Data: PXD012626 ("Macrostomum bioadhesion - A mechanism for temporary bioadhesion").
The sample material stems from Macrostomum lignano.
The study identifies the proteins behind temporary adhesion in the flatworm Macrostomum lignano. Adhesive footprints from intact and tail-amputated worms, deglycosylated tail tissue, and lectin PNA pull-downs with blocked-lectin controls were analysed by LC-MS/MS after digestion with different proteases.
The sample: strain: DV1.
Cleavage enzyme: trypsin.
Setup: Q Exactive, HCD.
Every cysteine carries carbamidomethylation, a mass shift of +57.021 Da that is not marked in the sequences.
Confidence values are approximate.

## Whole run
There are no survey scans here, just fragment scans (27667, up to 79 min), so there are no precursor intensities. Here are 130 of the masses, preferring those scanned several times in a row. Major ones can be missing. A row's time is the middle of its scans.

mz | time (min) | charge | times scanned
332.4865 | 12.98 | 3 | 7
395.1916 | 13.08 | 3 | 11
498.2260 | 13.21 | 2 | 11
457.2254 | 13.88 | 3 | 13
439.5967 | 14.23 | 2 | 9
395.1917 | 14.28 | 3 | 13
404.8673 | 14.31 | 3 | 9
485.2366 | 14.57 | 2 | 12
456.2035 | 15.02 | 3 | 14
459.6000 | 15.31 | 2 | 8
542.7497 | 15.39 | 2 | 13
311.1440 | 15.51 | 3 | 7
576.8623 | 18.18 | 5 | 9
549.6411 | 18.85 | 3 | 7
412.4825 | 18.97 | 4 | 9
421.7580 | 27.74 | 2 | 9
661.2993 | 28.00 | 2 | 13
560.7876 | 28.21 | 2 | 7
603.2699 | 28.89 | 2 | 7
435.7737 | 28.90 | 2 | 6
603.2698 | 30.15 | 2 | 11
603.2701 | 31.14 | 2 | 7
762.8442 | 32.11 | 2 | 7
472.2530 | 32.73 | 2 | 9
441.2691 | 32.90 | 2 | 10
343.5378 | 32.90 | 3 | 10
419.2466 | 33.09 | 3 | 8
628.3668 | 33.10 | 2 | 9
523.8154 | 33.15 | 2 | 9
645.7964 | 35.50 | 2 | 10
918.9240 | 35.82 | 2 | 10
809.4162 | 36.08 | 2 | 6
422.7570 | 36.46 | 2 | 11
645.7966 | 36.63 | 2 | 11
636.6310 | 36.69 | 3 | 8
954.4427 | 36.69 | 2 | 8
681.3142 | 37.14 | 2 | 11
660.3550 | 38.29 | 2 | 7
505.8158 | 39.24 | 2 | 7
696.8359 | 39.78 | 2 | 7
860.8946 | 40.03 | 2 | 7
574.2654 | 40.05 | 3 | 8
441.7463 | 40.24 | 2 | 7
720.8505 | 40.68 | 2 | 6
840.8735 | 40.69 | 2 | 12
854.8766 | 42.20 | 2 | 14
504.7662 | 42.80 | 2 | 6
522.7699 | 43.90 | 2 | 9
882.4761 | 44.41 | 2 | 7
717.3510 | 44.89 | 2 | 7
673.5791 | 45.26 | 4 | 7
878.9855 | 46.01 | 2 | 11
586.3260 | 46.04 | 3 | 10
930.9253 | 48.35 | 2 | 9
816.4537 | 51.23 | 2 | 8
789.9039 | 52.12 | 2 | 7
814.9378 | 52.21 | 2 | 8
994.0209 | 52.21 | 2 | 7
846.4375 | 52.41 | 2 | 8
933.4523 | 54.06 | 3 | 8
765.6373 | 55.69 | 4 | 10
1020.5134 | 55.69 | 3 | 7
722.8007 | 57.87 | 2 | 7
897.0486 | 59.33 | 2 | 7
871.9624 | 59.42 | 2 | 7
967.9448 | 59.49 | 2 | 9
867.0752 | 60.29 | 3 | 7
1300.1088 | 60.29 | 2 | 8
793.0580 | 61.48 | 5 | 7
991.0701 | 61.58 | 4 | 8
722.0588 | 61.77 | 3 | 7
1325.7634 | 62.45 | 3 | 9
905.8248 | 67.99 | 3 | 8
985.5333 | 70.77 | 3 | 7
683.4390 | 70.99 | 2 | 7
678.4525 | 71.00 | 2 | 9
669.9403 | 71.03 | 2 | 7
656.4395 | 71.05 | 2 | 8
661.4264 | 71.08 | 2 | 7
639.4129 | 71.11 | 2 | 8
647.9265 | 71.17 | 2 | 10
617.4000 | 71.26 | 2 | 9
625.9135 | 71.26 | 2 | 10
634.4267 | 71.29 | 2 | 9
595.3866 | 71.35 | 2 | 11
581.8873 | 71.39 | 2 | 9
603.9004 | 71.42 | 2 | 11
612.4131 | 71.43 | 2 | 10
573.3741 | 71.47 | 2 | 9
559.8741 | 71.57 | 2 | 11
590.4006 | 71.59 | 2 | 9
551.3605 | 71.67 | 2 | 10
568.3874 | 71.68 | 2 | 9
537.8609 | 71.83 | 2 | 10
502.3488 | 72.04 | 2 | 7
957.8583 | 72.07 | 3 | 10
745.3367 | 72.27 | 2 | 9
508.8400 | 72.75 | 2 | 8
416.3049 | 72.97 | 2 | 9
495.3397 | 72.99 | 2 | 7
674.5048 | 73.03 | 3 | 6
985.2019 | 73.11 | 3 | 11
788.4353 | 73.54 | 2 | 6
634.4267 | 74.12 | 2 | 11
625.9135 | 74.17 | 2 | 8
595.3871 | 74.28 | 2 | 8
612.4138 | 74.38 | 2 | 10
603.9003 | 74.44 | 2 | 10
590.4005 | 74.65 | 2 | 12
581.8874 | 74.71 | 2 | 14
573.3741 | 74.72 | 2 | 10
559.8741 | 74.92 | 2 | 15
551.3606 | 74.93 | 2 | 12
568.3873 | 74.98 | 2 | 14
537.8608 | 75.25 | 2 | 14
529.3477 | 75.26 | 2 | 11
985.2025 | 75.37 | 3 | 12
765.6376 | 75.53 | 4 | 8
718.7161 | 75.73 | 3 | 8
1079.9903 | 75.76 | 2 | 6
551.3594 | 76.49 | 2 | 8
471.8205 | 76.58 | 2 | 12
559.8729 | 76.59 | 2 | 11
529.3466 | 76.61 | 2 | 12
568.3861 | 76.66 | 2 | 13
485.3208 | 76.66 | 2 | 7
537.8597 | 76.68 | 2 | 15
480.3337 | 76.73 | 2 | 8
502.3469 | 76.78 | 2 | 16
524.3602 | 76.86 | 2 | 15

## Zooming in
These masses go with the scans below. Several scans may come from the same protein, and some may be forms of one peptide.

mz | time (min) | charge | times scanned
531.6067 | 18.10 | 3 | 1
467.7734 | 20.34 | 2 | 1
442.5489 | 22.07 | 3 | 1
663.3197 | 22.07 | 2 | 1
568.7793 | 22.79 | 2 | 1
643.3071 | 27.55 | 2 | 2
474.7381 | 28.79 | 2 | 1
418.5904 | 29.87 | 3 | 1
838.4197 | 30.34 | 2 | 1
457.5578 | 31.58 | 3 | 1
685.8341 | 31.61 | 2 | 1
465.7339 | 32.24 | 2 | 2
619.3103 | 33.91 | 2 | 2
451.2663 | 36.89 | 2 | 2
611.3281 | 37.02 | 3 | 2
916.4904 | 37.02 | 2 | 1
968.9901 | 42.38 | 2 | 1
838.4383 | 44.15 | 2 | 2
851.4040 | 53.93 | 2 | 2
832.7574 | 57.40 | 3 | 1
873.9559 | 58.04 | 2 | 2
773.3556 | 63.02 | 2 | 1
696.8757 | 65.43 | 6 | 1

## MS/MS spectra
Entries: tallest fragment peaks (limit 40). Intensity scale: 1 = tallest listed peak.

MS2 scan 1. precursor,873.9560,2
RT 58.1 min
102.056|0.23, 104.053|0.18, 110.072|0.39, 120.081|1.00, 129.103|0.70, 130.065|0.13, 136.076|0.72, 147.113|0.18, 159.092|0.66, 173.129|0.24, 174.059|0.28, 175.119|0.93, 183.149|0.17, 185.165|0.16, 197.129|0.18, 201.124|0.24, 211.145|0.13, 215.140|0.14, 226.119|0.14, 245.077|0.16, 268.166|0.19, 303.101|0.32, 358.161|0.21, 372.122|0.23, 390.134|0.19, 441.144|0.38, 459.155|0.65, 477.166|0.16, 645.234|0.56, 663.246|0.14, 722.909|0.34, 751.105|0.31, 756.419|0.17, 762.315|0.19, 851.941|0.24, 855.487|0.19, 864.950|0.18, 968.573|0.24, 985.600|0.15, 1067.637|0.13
Marked peaks: 175.119: y1; 985.600: y8; 722.909: y12^2; 174.059: b1; 303.101: b2; 390.134: b3; 477.166: b4; 663.246: b5; 762.315: b6; 756.419: y6-NH3; 855.487: y7-NH3; 968.573: y8-NH3; 1067.637: y9-NH3; 372.122: b3-H2O; 459.155: b4-H2O; 645.234: b5-H2O; 864.950: prec-H2O^2; 183.149: int(PI-CO); 211.145: int(PI); 102.056: imm. E; 104.053: imm. M; 159.092: imm. W
Suggested sequence: [Acetyl]-MESSWVIVMTPIRR (confidence 0.99)
Protein: Nucleoside phosphorylase domain-containing protein (BOX15_Mlig020606g3, A0A267F8A0)

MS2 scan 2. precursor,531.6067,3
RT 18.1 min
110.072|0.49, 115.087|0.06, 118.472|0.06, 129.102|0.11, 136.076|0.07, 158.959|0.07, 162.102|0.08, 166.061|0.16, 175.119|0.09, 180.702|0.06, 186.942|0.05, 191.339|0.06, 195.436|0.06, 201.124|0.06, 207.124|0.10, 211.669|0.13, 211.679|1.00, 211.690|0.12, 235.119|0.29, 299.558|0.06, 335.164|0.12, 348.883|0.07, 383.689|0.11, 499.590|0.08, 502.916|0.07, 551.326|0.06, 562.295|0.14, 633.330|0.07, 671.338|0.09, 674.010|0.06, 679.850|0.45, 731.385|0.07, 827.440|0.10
Marked peaks: 175.119: y1; 562.295: y6; 633.330: y7; 827.440: y9; 679.850: y13^2; 235.119: b2; 383.689: b6^2; 671.338: y13-NH3^2; 207.124: a2; 110.072: imm. H
Suggested sequence: PHFNRNPPASAAASR (confidence 0.85)
Protein: Calpain-3 (BOX15_Mlig019924g1, A0A267EIH1)

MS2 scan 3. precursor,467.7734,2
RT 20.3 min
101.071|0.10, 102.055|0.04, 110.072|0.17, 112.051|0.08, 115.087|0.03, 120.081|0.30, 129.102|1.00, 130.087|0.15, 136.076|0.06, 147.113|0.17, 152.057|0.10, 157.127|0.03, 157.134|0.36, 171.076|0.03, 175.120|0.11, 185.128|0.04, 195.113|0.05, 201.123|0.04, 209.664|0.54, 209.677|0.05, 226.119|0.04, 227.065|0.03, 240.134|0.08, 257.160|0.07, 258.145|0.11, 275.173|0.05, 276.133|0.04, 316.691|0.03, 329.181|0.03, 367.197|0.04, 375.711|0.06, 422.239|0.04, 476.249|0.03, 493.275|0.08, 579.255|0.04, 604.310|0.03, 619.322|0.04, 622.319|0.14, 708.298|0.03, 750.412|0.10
Marked peaks: 147.113: y1; 275.173: y2; 422.239: y3; 493.275: y4; 622.319: y5; 750.412: y6; 375.711: y6^2; 185.128: b2; 257.160: b5^2; 129.102: y1-H2O; 130.087: y1-NH3; 258.145: y2-NH3; 476.249: y4-NH3; 604.310: y5-H2O; 367.197: y6-NH3^2; 157.134: a2; 329.181: int(KEA); 101.071: imm. Q; 102.055: imm. E; 120.081: imm. F
Suggested sequence: ALKEAFQK (confidence 0.99)
Protein: Calpain-3 (BOX15_Mlig019924g1, A0A267EIH1)

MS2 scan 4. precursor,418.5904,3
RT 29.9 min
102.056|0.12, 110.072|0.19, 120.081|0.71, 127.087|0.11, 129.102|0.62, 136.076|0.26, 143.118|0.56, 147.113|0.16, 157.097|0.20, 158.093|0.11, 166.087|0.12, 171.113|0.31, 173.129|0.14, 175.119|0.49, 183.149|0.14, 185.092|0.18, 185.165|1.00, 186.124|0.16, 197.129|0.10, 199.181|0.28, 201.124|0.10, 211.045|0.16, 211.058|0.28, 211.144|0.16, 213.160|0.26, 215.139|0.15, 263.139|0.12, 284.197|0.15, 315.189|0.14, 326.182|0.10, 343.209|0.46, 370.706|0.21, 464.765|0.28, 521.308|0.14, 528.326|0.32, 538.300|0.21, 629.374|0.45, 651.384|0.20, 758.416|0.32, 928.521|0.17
Marked peaks: 175.119: y1; 343.209: y3; 528.326: y5; 629.374: y6; 315.189: y6^2; 758.416: y7; 928.521: y9; 464.765: y9^2; 521.308: y10^2; 213.160: b2; 158.093: y1-NH3; 326.182: y3-NH3; 370.706: y7-H2O^2; 185.165: a2; 143.118: int(LG-CO); 171.113: int(LG); 186.124: int(GK); 284.197: int(LLG); 102.056: imm. E
Suggested sequence: VLLGLETGKPAR (confidence 0.99)
Protein: PABS domain-containing protein (A0A1I8IFZ4)

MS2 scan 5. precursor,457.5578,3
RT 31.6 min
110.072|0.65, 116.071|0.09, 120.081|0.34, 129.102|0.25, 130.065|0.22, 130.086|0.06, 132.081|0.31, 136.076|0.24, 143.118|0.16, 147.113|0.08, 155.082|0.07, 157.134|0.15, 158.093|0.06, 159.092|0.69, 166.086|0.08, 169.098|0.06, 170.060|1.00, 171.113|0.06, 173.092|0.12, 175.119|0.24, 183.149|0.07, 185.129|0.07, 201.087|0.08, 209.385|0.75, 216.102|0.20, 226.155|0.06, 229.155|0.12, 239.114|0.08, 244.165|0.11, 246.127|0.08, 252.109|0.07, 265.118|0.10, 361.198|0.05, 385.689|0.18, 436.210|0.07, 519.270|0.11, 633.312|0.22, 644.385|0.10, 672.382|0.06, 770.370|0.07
Marked peaks: 175.119: y1; 361.198: y2; 519.270: y4; 633.312: y5; 770.370: y6; 385.689: y6^2; 436.210: y7^2; 158.093: y1-NH3; 110.072: imm. H; 159.092: imm. W
Suggested sequence: WEALTHNSAWR (confidence 0.99)
Protein: Calpain-3 (BOX15_Mlig019924g1, A0A267EIH1)

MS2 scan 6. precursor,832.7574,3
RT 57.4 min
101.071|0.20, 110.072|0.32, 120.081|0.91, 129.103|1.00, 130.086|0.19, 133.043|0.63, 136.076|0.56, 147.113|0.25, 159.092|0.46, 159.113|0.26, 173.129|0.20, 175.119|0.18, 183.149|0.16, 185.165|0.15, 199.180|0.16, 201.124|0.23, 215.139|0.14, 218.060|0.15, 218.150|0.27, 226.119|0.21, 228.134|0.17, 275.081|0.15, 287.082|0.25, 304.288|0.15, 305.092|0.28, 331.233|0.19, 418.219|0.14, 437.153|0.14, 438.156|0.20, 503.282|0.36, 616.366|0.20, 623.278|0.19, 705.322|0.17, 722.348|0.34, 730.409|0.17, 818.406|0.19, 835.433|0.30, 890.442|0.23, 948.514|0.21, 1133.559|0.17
Marked peaks: 147.113: y1; 218.150: y2; 331.233: y3; 503.282: y5; 616.366: y6; 730.409: y7; 890.442: y8; 1133.559: y11; 623.278: b5; 722.348: b6; 835.433: b7; 418.219: b7^2; 948.514: b8; 129.103: y1-H2O; 130.086: y1-NH3; 201.124: y2-NH3; 705.322: b6-NH3; 818.406: b7-NH3; 101.071: a1; 287.082: int(CGS-H2O); 305.092: int(CGS); 110.072: imm. H; 133.043: imm. C(cam)
Suggested sequence: QDIEHVLLVGVCGSVCNLGDLAK (confidence 0.99)
Protein: Nucleoside phosphorylase domain-containing protein (BOX15_Mlig020606g3, A0A267F8A0)

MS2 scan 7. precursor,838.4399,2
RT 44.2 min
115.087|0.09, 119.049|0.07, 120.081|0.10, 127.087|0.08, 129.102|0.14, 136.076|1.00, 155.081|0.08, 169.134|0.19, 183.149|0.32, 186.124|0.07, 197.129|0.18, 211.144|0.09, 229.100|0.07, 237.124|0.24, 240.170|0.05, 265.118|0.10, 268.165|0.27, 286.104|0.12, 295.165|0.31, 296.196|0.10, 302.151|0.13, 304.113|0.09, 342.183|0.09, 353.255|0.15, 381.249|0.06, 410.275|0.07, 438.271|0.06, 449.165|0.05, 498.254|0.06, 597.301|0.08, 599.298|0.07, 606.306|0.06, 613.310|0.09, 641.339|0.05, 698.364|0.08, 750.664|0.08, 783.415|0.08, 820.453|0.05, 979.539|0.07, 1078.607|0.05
Marked peaks: 295.165: y2; 268.165: b3; 381.249: b4; 438.271: b5; 783.415: b8; 979.539: b10; 1078.607: b11; 240.170: a3; 353.255: a4; 410.275: a5; 286.104: int(SDT-H2O); 296.196: int(PVV); 304.113: int(SDT); 498.254: int(PVVSD); 613.310: int(PLGCGK); 136.076: imm. Y
Suggested sequence: LGPLGCGKPVVSDTYL (confidence 0.90)
Protein: Nucleoside phosphorylase domain-containing protein (BOX15_Mlig020606g3, A0A267F8A0)

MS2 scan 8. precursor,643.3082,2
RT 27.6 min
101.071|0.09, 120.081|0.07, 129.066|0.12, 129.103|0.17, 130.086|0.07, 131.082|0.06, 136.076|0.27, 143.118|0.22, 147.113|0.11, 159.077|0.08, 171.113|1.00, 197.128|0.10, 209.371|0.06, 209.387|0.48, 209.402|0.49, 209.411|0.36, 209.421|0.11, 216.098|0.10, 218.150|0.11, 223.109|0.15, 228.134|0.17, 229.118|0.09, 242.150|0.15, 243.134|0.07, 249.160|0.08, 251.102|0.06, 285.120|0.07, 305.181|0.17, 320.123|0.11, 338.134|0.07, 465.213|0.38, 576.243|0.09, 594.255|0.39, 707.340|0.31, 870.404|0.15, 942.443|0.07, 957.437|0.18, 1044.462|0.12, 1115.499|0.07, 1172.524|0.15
Marked peaks: 147.113: y1; 218.150: y2; 305.181: y3; 465.213: y4; 594.255: y5; 707.340: y6; 870.404: y7; 957.437: y8; 1044.462: y9; 1115.499: y10; 1172.524: y11; 171.113: b2; 242.150: b3; 129.103: y1-H2O; 130.086: y1-NH3; 576.243: y5-H2O; 143.118: a2; 101.071: int(GA-CO); 129.066: int(GA); 131.082: int(AS-CO); 159.077: int(AS); 216.098: int(GAS); 223.109: int(SY-CO); 243.134: int(IE); 251.102: int(SY); 320.123: int(SSY-H2O); 338.134: int(SSY); 136.076: imm. Y
Suggested sequence: IGASSYIECSAK (confidence 0.99)
Protein: Ras-like GTP-binding protein Rho1 (BOX15_Mlig007467g1, A0A267DTU9)

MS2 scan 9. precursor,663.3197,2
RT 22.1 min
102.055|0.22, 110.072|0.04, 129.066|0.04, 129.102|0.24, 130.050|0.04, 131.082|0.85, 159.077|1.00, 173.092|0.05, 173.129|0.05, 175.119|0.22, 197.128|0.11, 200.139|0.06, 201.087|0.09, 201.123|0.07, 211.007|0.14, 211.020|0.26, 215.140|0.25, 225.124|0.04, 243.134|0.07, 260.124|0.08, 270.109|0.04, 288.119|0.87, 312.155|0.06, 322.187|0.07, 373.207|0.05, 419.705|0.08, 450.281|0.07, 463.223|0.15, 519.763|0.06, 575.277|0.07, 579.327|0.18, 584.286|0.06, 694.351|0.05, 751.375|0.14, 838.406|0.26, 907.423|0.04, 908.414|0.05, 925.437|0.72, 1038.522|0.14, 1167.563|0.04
Marked peaks: 175.119: y1; 322.187: y2; 450.281: y3; 579.327: y4; 694.351: y5; 751.375: y6; 838.406: y7; 419.705: y7^2; 925.437: y8; 463.223: y8^2; 1038.522: y9; 519.763: y9^2; 1167.563: y10; 584.286: y10^2; 159.077: b2; 288.119: b3; 907.423: y8-H2O; 908.414: y8-NH3; 270.109: b3-H2O; 131.082: a2; 260.124: a3; 173.092: int(AE-CO); 173.129: int(IS-CO); 201.087: int(AE); 201.123: int(IS); 215.140: int(EI-CO); 225.124: int(EI-H2O); 243.134: int(EI); 102.055: imm. E
Suggested sequence: SAEISSGDEKFR (confidence 0.99)
Protein: Calpain-3 (BOX15_Mlig019924g1, A0A267EIH1)

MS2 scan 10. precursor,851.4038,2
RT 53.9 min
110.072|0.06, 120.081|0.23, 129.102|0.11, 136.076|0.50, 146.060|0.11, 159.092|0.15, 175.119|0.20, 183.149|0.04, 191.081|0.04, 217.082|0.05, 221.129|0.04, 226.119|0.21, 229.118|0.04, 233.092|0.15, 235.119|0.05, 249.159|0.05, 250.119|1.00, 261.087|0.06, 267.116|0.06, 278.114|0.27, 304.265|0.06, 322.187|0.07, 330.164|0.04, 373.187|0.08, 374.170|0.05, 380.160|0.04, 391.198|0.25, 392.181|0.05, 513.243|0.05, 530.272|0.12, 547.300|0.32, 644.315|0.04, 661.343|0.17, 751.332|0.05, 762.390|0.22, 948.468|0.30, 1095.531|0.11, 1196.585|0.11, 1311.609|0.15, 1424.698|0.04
Marked peaks: 175.119: y1; 322.187: y2; 547.300: y4; 661.343: y5; 762.390: y6; 948.468: y7; 1095.531: y8; 1196.585: y9; 1311.609: y10; 1424.698: y11; 278.114: b2; 391.198: b3; 530.272: y4-NH3; 644.315: y5-NH3; 261.087: b2-NH3; 373.187: b3-H2O; 374.170: b3-NH3; 250.119: a2; 217.082: int(DT); 226.119: int(PQ); 229.118: int(LD); 330.164: int(LDT); 392.181: int(YLD); 120.081: imm. F; 136.076: imm. Y; 159.092: imm. W
Suggested sequence: NYLDTFWTNPQFR (confidence 0.99)
Protein: Calpain-3 (BOX15_Mlig019924g1, A0A267EIH1)

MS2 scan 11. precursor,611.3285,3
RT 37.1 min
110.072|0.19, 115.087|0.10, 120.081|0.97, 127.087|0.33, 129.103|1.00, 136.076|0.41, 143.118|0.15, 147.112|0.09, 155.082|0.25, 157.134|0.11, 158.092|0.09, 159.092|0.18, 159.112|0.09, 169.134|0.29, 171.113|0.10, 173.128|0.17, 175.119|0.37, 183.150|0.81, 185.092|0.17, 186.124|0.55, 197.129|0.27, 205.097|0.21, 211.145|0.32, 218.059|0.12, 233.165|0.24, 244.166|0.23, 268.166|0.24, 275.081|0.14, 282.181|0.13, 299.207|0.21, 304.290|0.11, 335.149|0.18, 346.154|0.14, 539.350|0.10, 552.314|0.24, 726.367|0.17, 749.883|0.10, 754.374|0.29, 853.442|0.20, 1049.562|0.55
Marked peaks: 175.119: y1; 552.314: y4; 754.374: y6; 853.442: y7; 1049.562: y9; 726.367: y13^2; 171.113: b2; 268.166: b3; 158.092: y1-NH3; 143.118: a2; 275.081: int(GCG); 346.154: int(CGK); 136.076: imm. Y
Suggested sequence: LGPLGCGKPVVSDTYLR (confidence 0.99)
Protein: Nucleoside phosphorylase domain-containing protein (BOX15_Mlig020606g3, A0A267F8A0)

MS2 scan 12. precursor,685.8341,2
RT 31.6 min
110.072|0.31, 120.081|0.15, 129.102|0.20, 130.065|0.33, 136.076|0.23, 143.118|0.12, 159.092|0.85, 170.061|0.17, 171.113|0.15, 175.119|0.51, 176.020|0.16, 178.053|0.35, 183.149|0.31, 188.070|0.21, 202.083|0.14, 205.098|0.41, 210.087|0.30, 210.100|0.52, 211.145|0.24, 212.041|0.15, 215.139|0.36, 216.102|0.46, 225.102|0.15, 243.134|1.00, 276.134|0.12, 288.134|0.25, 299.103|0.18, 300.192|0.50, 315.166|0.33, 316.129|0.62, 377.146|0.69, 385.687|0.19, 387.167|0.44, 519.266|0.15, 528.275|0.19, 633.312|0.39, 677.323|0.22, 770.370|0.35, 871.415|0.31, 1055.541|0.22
Same neutral mass as scan 5, in a different charge state and at about the same time. Recurring here: scan 5's y1, y4, y5, y6 and y6^2.
Marked peaks: 175.119: y1; 519.266: y4; 633.312: y5; 770.370: y6; 385.687: y6^2; 871.415: y7; 1055.541: y9; 528.275: y9^2; 316.129: b2; 387.167: b3; 288.134: a2; 677.323: prec-NH3^2; 110.072: imm. H; 159.092: imm. W
Suggested sequence: WEALTHNSAWR (confidence 0.99)
Protein: Calpain-3 (BOX15_Mlig019924g1, A0A267EIH1)

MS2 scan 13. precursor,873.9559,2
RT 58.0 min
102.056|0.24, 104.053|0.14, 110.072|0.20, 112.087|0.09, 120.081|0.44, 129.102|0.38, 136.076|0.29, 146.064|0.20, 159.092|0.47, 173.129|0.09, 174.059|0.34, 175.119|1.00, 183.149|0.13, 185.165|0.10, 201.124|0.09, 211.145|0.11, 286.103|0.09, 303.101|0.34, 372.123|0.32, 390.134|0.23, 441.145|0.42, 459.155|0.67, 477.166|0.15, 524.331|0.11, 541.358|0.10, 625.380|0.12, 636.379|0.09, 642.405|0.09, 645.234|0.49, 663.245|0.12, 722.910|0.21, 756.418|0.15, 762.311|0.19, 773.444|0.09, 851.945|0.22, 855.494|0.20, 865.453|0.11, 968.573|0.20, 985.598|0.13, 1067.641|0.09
Same precursor as scan 1 and at about the same time. The peaks in common include scan 1's b2, b3, b4, b5, b6, y1, y8 and y12^2.
Marked peaks: 175.119: y1; 541.358: y4; 642.405: y5; 773.444: y6; 985.598: y8; 722.910: y12^2; 174.059: b1; 303.101: b2; 390.134: b3; 477.166: b4; 663.245: b5; 762.311: b6; 524.331: y4-NH3; 625.380: y5-NH3; 756.418: y6-NH3; 855.494: y7-NH3; 968.573: y8-NH3; 1067.641: y9-NH3; 372.123: b3-H2O; 459.155: b4-H2O; 645.234: b5-H2O; 146.064: a1; 183.149: int(PI-CO); 211.145: int(PI); 102.056: imm. E; 104.053: imm. M; 112.087: imm. R-NH3; 159.092: imm. W
Suggested sequence: [Acetyl]-MESSWVIVMTPIRR (confidence 0.99)
Protein: Nucleoside phosphorylase domain-containing protein (BOX15_Mlig020606g3, A0A267F8A0)

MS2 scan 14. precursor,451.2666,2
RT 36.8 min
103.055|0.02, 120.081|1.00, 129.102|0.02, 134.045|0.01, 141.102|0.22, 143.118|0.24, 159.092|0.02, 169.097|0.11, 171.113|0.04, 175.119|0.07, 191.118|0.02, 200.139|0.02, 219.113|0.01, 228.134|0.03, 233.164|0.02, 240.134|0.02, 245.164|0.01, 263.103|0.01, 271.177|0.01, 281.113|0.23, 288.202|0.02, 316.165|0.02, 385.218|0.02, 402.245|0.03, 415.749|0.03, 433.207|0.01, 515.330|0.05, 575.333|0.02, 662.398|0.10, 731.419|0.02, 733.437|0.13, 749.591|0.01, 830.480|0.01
Marked peaks: 175.119: y1; 288.202: y2; 402.245: y3; 515.330: y4; 662.398: y5; 733.437: y6; 830.480: y7; 415.749: y7^2; 169.097: b2; 240.134: b3; 271.177: y2-NH3; 385.218: y3-NH3; 141.102: a2; 191.118: int(AF-CO); 200.139: int(IN-CO); 219.113: int(AF); 228.134: int(IN); 316.165: int(PAF); 120.081: imm. F
Suggested sequence: APAFINLR (confidence 0.99)
Protein: Calpain-3 (BOX15_Mlig019924g1, A0A267EIH1)

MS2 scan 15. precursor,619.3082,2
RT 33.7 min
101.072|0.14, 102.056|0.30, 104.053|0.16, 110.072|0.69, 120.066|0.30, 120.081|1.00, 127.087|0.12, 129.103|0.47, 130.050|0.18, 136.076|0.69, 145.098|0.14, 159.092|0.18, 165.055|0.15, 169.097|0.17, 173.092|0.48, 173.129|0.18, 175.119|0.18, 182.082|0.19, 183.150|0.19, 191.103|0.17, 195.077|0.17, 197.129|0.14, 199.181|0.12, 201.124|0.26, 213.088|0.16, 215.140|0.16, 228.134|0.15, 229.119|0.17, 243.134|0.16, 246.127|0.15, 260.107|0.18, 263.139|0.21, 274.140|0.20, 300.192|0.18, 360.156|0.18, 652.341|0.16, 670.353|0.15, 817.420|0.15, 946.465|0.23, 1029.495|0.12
Marked peaks: 120.066: y1; 191.103: y2; 670.353: b6; 817.420: b7; 946.465: b8; 173.092: y2-H2O; 274.140: y3-H2O; 652.341: b6-H2O; 1029.495: b9-H2O; 102.056: a1; 120.081: imm. F
Suggested sequence: EGVREVFETAT (confidence 0.99)
Protein: Ras-like GTP-binding protein Rho1 (BOX15_Mlig007467g1, A0A267DTU9)

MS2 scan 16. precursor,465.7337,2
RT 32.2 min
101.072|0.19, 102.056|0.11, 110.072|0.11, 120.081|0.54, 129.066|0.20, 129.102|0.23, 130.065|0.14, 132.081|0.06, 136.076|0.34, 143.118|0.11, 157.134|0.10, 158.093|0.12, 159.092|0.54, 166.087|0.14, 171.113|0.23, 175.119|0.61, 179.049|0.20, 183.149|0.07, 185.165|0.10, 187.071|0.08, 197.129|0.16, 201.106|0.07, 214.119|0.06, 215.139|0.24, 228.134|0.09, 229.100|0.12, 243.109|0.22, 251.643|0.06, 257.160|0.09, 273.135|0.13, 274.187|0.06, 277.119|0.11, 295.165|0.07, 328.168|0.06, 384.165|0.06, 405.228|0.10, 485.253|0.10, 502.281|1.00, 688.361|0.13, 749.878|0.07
Marked peaks: 175.119: y1; 274.187: y2; 405.228: y3; 502.281: y4; 251.643: y4^2; 688.361: y5; 129.066: b2; 243.109: b3; 158.093: y1-NH3; 257.160: y2-NH3; 485.253: y4-NH3; 101.072: a2; 201.106: int(PM-CO); 229.100: int(PM); 328.168: int(PMV); 159.092: imm. W
Suggested sequence: AGNWPMVR (confidence 0.99)
Protein: Nucleoside phosphorylase domain-containing protein (BOX15_Mlig020606g3, A0A267F8A0)

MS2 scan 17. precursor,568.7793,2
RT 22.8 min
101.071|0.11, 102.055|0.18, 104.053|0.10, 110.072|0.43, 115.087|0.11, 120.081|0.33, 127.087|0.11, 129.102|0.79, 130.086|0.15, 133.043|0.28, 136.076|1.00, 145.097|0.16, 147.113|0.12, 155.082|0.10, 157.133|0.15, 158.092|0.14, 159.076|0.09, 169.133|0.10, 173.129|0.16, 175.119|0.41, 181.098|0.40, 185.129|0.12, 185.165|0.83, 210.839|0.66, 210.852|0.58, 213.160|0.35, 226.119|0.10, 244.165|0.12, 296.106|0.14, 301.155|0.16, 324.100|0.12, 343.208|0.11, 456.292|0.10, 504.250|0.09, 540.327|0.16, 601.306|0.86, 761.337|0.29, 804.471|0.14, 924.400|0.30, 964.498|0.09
Marked peaks: 175.119: y1; 504.250: y4; 601.306: y5; 301.155: y5^2; 761.337: y6; 924.400: y7; 213.160: b2; 158.092: y1-NH3; 185.165: a2; 296.106: int(YC-CO); 324.100: int(YC); 101.071: imm. Q; 133.043: imm. C(cam); 136.076: imm. Y
Suggested sequence: LVYCPSNQR (confidence 0.90)
Protein: MOSC domain-containing protein (BOX15_Mlig027650g1, A0A267E7L9)

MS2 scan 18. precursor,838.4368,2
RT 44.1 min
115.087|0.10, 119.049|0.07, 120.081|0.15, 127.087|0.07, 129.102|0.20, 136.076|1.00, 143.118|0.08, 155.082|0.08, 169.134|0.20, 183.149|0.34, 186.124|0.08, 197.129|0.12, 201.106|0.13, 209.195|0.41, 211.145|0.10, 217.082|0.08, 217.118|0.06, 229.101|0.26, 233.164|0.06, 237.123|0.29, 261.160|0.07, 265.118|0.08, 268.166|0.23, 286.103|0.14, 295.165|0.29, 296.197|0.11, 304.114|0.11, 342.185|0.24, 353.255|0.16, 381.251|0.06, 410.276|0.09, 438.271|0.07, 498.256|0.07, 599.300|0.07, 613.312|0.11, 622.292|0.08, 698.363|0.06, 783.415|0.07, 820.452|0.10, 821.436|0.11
Same precursor as scan 7 and at about the same time. The peaks in common include scan 7's b3, b4, b5, b8 and y2.
Marked peaks: 295.165: y2; 268.166: b3; 381.251: b4; 438.271: b5; 783.415: b8; 143.118: a2; 353.255: a4; 410.276: a5; 286.103: int(SDT-H2O); 296.197: int(PVV); 304.114: int(SDT); 498.256: int(PVVSD); 599.300: int(PVVSDT); 613.312: int(PLGCGK); 136.076: imm. Y
Suggested sequence: LGPLGCGKPVVSDTYL (confidence 0.65)
Protein: Nucleoside phosphorylase domain-containing protein (BOX15_Mlig020606g3, A0A267F8A0), if the peptide is right

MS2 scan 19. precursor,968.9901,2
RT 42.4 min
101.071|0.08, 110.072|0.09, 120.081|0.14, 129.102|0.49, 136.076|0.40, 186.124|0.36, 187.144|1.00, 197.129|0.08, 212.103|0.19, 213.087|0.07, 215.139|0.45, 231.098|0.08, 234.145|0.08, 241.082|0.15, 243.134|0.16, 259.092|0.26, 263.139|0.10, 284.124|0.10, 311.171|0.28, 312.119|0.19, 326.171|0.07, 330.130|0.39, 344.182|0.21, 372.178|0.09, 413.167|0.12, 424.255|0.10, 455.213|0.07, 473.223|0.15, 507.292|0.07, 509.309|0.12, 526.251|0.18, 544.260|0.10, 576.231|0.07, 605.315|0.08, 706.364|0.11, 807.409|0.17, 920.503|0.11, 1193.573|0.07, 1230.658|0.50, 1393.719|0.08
Marked peaks: 234.145: y2; 605.315: y5; 706.364: y6; 807.409: y7; 920.503: y8; 1230.658: y11; 1393.719: y12; 215.139: b2; 344.182: b3; 473.223: b4; 544.260: b5; 129.102: y1-H2O; 197.129: b2-H2O; 326.171: b3-H2O; 455.213: b4-H2O; 526.251: b5-H2O; 187.144: a2; 212.103: int(PN); 213.087: int(TE-H2O); 231.098: int(TE); 241.082: int(EE-H2O); 243.134: int(IE); 259.092: int(EE); 311.171: int(PNV); 312.119: int(EEA-H2O); 330.130: int(EEA); 372.178: int(IEE); 424.255: int(PNVL); 136.076: imm. Y
Suggested sequence: TIEEAYPNVLTTEELSK (confidence 0.99)
Protein: Nucleoside phosphorylase domain-containing protein (BOX15_Mlig020606g3, A0A267F8A0)

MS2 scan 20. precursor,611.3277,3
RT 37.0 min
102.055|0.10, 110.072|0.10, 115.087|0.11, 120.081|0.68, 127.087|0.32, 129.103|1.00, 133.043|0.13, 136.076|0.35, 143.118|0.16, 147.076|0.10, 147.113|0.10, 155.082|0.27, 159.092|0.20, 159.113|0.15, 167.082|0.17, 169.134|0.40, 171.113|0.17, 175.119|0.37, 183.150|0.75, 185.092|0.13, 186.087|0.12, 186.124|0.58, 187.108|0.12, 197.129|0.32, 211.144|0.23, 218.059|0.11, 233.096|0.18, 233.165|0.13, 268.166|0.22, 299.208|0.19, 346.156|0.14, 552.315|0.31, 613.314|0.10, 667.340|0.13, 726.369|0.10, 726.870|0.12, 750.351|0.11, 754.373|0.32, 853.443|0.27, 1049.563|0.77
Same precursor as scan 11 and at about the same time. Shared peaks include scan 11's b2, b3, y1, y4, y6, y7, y9 and y13^2.
Marked peaks: 175.119: y1; 552.315: y4; 667.340: y5; 754.373: y6; 853.443: y7; 1049.563: y9; 726.369: y13^2; 171.113: b2; 268.166: b3; 143.118: a2; 346.156: int(CGK); 613.314: int(PLGCGK); 133.043: imm. C(cam); 136.076: imm. Y; 726.870: y13^2 isotope
Suggested sequence: LGPLGCGKPVVSDTYLR (confidence 0.99)
Protein: Nucleoside phosphorylase domain-containing protein (BOX15_Mlig020606g3, A0A267F8A0)

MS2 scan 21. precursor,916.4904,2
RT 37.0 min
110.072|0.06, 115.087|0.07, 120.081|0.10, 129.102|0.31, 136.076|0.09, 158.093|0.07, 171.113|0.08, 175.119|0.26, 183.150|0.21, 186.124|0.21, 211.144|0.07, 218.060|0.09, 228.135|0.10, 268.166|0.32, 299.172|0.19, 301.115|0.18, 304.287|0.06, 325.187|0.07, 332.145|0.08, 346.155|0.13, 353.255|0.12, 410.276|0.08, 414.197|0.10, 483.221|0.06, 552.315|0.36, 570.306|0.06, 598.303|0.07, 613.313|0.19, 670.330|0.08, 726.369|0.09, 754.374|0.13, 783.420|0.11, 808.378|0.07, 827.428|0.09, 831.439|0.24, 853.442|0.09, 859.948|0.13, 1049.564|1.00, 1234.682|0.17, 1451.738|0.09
Same neutral mass as scan 11, at another charge and at about the same time. Shared peaks include scan 11's b2, b3, y1, y4, y6, y7, y9 and y13^2.
Marked peaks: 175.119: y1; 552.315: y4; 754.374: y6; 853.442: y7; 1049.564: y9; 1234.682: y11; 1451.738: y13; 726.369: y13^2; 831.439: y15^2; 859.948: y16^2; 171.113: b2; 268.166: b3; 598.303: b6; 783.420: b8; 158.093: y1-NH3; 570.306: a6; 183.150: int(PL-CO); 186.124: int(GK); 211.144: int(PL); 218.060: int(GC); 325.187: int(GPLG); 346.155: int(CGK); 613.313: int(PLGCGK); 136.076: imm. Y
Suggested sequence: LGPLGCGKPVVSDTYLR (confidence 0.99)
Protein: Nucleoside phosphorylase domain-containing protein (BOX15_Mlig020606g3, A0A267F8A0)

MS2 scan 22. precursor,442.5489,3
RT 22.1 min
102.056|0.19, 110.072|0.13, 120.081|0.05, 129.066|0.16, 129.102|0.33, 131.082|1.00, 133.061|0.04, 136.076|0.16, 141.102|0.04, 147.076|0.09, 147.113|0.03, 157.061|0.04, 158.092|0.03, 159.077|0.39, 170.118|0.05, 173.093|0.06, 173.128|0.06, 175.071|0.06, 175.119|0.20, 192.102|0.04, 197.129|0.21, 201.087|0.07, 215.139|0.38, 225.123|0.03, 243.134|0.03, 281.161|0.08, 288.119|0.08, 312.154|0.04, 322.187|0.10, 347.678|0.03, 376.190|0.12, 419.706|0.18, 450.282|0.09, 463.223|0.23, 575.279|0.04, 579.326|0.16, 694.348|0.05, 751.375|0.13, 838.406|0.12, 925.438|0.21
The same neutral mass as scan 9, at another charge and at about the same time. The peaks in common include that scan's y3, y4, y5, y6, y7, y7^2, y8 and y8^2.
Marked peaks: 175.119: y1; 322.187: y2; 450.282: y3; 579.326: y4; 694.348: y5; 347.678: y5^2; 751.375: y6; 376.190: y6^2; 838.406: y7; 419.706: y7^2; 925.438: y8; 463.223: y8^2; 159.077: b2; 288.119: b3; 158.092: y1-NH3; 281.161: y4-H2O^2; 575.279: y10-H2O^2; 131.082: a2; 147.076: int(SS-CO); 157.061: int(SS-H2O); 173.093: int(AE-CO); 175.071: int(SS); 201.087: int(AE); 215.139: int(EI-CO); 225.123: int(EI-H2O); 243.134: int(EI); 102.056: imm. E; 120.081: imm. F
Suggested sequence: SAEISSGDEKFR (confidence 0.99)
Protein: Calpain-3 (BOX15_Mlig019924g1, A0A267EIH1)

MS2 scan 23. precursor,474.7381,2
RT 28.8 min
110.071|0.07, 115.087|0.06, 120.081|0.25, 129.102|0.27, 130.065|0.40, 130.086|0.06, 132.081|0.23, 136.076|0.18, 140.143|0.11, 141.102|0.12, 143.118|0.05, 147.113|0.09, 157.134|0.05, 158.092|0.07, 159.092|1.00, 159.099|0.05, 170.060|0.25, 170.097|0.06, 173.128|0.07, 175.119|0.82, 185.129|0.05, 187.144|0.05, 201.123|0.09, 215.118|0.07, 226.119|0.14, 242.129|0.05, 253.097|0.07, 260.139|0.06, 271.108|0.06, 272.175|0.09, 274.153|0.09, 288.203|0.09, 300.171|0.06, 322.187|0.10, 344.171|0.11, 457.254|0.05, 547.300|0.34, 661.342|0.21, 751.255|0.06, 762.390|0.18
Relative to scan 10, this peptide measures about 753.33 Da lighter. Shared peaks include scan 10's y1, y2, y4, y5 and y6.
Marked peaks: 175.119: y1; 322.187: y2; 547.300: y4; 274.153: y4^2; 661.342: y5; 762.390: y6; 158.092: y1-NH3; 260.139: a2; 226.119: int(PQ); 120.081: imm. F; 159.092: imm. W
Suggested sequence: WTNPQFR (confidence 0.99)
Protein: Calpain-3 (BOX15_Mlig019924g1, A0A267EIH1)

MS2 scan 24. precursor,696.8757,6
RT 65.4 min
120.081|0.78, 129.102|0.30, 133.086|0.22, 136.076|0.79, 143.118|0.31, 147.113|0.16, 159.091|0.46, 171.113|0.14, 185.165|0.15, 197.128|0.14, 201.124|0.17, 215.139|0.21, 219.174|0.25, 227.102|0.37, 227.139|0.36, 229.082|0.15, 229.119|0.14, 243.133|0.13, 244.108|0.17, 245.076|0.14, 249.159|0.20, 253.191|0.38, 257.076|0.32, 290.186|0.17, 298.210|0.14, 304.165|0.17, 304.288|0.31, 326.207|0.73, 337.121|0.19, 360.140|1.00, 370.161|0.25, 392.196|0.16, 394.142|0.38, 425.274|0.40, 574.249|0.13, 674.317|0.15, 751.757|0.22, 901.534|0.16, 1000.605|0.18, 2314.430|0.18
Marked peaks: nothing assigned
Suggested sequence: no peptide assigned

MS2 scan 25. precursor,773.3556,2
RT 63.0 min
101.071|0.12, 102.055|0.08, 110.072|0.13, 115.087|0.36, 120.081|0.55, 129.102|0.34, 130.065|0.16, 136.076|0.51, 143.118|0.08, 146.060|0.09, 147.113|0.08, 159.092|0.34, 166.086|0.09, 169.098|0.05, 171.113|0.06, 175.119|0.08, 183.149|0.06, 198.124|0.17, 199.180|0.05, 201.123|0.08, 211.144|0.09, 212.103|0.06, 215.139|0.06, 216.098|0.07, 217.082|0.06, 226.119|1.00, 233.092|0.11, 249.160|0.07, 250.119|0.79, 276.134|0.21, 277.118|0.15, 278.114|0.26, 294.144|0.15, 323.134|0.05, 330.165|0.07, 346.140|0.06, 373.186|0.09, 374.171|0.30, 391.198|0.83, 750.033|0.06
Relative to scan 10, the neutral mass is about 156.10 Da lighter. Recurring here: that scan's b2 and b3. Moved by the same mass: scan 10's y2 to 166.086 (y1 here).
Marked peaks: 166.086: y1; 294.144: y2; 278.114: b2; 391.198: b3; 276.134: y2-H2O; 277.118: y2-NH3; 373.186: b3-H2O; 374.171: b3-NH3; 250.119: a2; 198.124: int(PQ-CO); 212.103: int(NP); 216.098: int(TN); 217.082: int(DT); 226.119: int(PQ); 330.165: int(LDT); 101.071: imm. Q; 120.081: imm. F; 136.076: imm. Y; 159.092: imm. W
Suggested sequence: NYLDTFWTNPQF (confidence 0.65)
Protein: Calpain-3 (BOX15_Mlig019924g1, A0A267EIH1), if the peptide is right

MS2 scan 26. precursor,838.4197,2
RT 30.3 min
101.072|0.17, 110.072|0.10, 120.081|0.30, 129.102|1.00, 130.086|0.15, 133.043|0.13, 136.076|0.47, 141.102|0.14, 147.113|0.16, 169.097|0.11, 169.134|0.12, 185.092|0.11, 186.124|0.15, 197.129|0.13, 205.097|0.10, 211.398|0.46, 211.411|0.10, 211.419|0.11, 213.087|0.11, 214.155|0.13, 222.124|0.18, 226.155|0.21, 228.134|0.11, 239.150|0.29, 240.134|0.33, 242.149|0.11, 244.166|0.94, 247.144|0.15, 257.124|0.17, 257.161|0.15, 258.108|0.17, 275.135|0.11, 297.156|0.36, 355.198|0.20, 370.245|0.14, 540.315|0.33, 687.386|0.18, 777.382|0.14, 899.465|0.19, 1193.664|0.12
Marked peaks: 147.113: y1; 244.166: y2; 540.315: y5; 687.386: y6; 899.465: y8; 257.161: b2; 370.245: b3; 777.382: b6; 129.102: y1-H2O; 130.086: y1-NH3; 226.155: y2-H2O; 355.198: y3-NH3; 239.150: b2-H2O; 240.134: b2-NH3; 141.102: int(PA-CO); 169.097: int(PA); 185.092: int(DP-CO); 213.087: int(DP); 214.155: int(QL-CO); 242.149: int(QL); 297.156: int(PAQ); 101.072: imm. Q; 120.081: imm. F; 136.076: imm. Y
Suggested sequence: KQLYEDPDFPAQPK (confidence 0.99)
Protein: Calpain-3 (BOX15_Mlig019924g1, A0A267EIH1)

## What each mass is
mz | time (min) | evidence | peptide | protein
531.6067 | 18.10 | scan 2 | PHFNRNPPASAAASR | Calpain-3 (A0A267EIH1)
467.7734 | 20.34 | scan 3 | ALKEAFQK | Calpain-3 (A0A267EIH1)
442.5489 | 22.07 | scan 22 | SAEISSGDEKFR | Calpain-3 (A0A267EIH1)
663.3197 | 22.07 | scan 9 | SAEISSGDEKFR | Calpain-3 (A0A267EIH1)
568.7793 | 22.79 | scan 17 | LVYCPSNQR | MOSC domain-containing protein (A0A267E7L9)
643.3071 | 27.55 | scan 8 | IGASSYIECSAK | Ras-like GTP-binding protein Rho1 (A0A267DTU9)
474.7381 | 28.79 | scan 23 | WTNPQFR | Calpain-3 (A0A267EIH1)
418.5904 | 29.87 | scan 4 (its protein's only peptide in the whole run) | VLLGLETGKPAR | PABS domain-containing protein (A0A1I8IFZ4) (rests on one peptide)
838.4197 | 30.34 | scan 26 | KQLYEDPDFPAQPK | Calpain-3 (A0A267EIH1)
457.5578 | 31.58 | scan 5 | WEALTHNSAWR | Calpain-3 (A0A267EIH1)
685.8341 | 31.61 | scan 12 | WEALTHNSAWR | Calpain-3 (A0A267EIH1)
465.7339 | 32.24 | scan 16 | AGNWPMVR | Nucleoside phosphorylase domain-containing protein (A0A267F8A0)
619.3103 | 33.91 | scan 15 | EGVREVFETAT | Ras-like GTP-binding protein Rho1 (A0A267DTU9)
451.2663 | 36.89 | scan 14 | APAFINLR | Calpain-3 (A0A267EIH1)
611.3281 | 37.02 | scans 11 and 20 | LGPLGCGKPVVSDTYLR | Nucleoside phosphorylase domain-containing protein (A0A267F8A0)
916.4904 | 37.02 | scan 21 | LGPLGCGKPVVSDTYLR | Nucleoside phosphorylase domain-containing protein (A0A267F8A0)
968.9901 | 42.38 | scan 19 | TIEEAYPNVLTTEELSK | Nucleoside phosphorylase domain-containing protein (A0A267F8A0)
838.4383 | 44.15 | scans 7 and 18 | LGPLGCGKPVVSDTYL | Nucleoside phosphorylase domain-containing protein (A0A267F8A0)
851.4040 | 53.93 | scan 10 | NYLDTFWTNPQFR | Calpain-3 (A0A267EIH1)
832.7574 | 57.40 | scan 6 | QDIEHVLLVGVCGSVCNLGDLAK | Nucleoside phosphorylase domain-containing protein (A0A267F8A0)
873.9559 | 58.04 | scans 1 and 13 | [Acetyl]-MESSWVIVMTPIRR | Nucleoside phosphorylase domain-containing protein (A0A267F8A0)
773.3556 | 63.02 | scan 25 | NYLDTFWTNPQF (uncertain) | Calpain-3 (A0A267EIH1), if the peptide is right
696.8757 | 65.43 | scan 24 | unlabelled | -

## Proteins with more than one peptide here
- Scans 1, 6, 7, 11, 13, 16, 19, 20 and 21: 6 peptides of Nucleoside phosphorylase domain-containing protein (BOX15_Mlig020606g3, A0A267F8A0). These scans cover residues 3-16, 187-203, 354-376 and 488-512 of its 581 residues. Scan 18 may belong here too.
- Scans 2, 3, 5, 9, 10, 12, 14, 22, 23 and 26: 8 peptides of Calpain-3 (BOX15_Mlig019924g1, A0A267EIH1). These scans cover residues 2-16, 28-39, 49-62, 371-381, 391-403, 471-478 and 546-553 of its 712 residues. Scan 25 may belong here too.
- Scans 8 and 15: 2 peptides of Ras-like GTP-binding protein Rho1 (BOX15_Mlig007467g1, A0A267DTU9). These scans cover residues 153-164 and 167-177 of its 195 residues.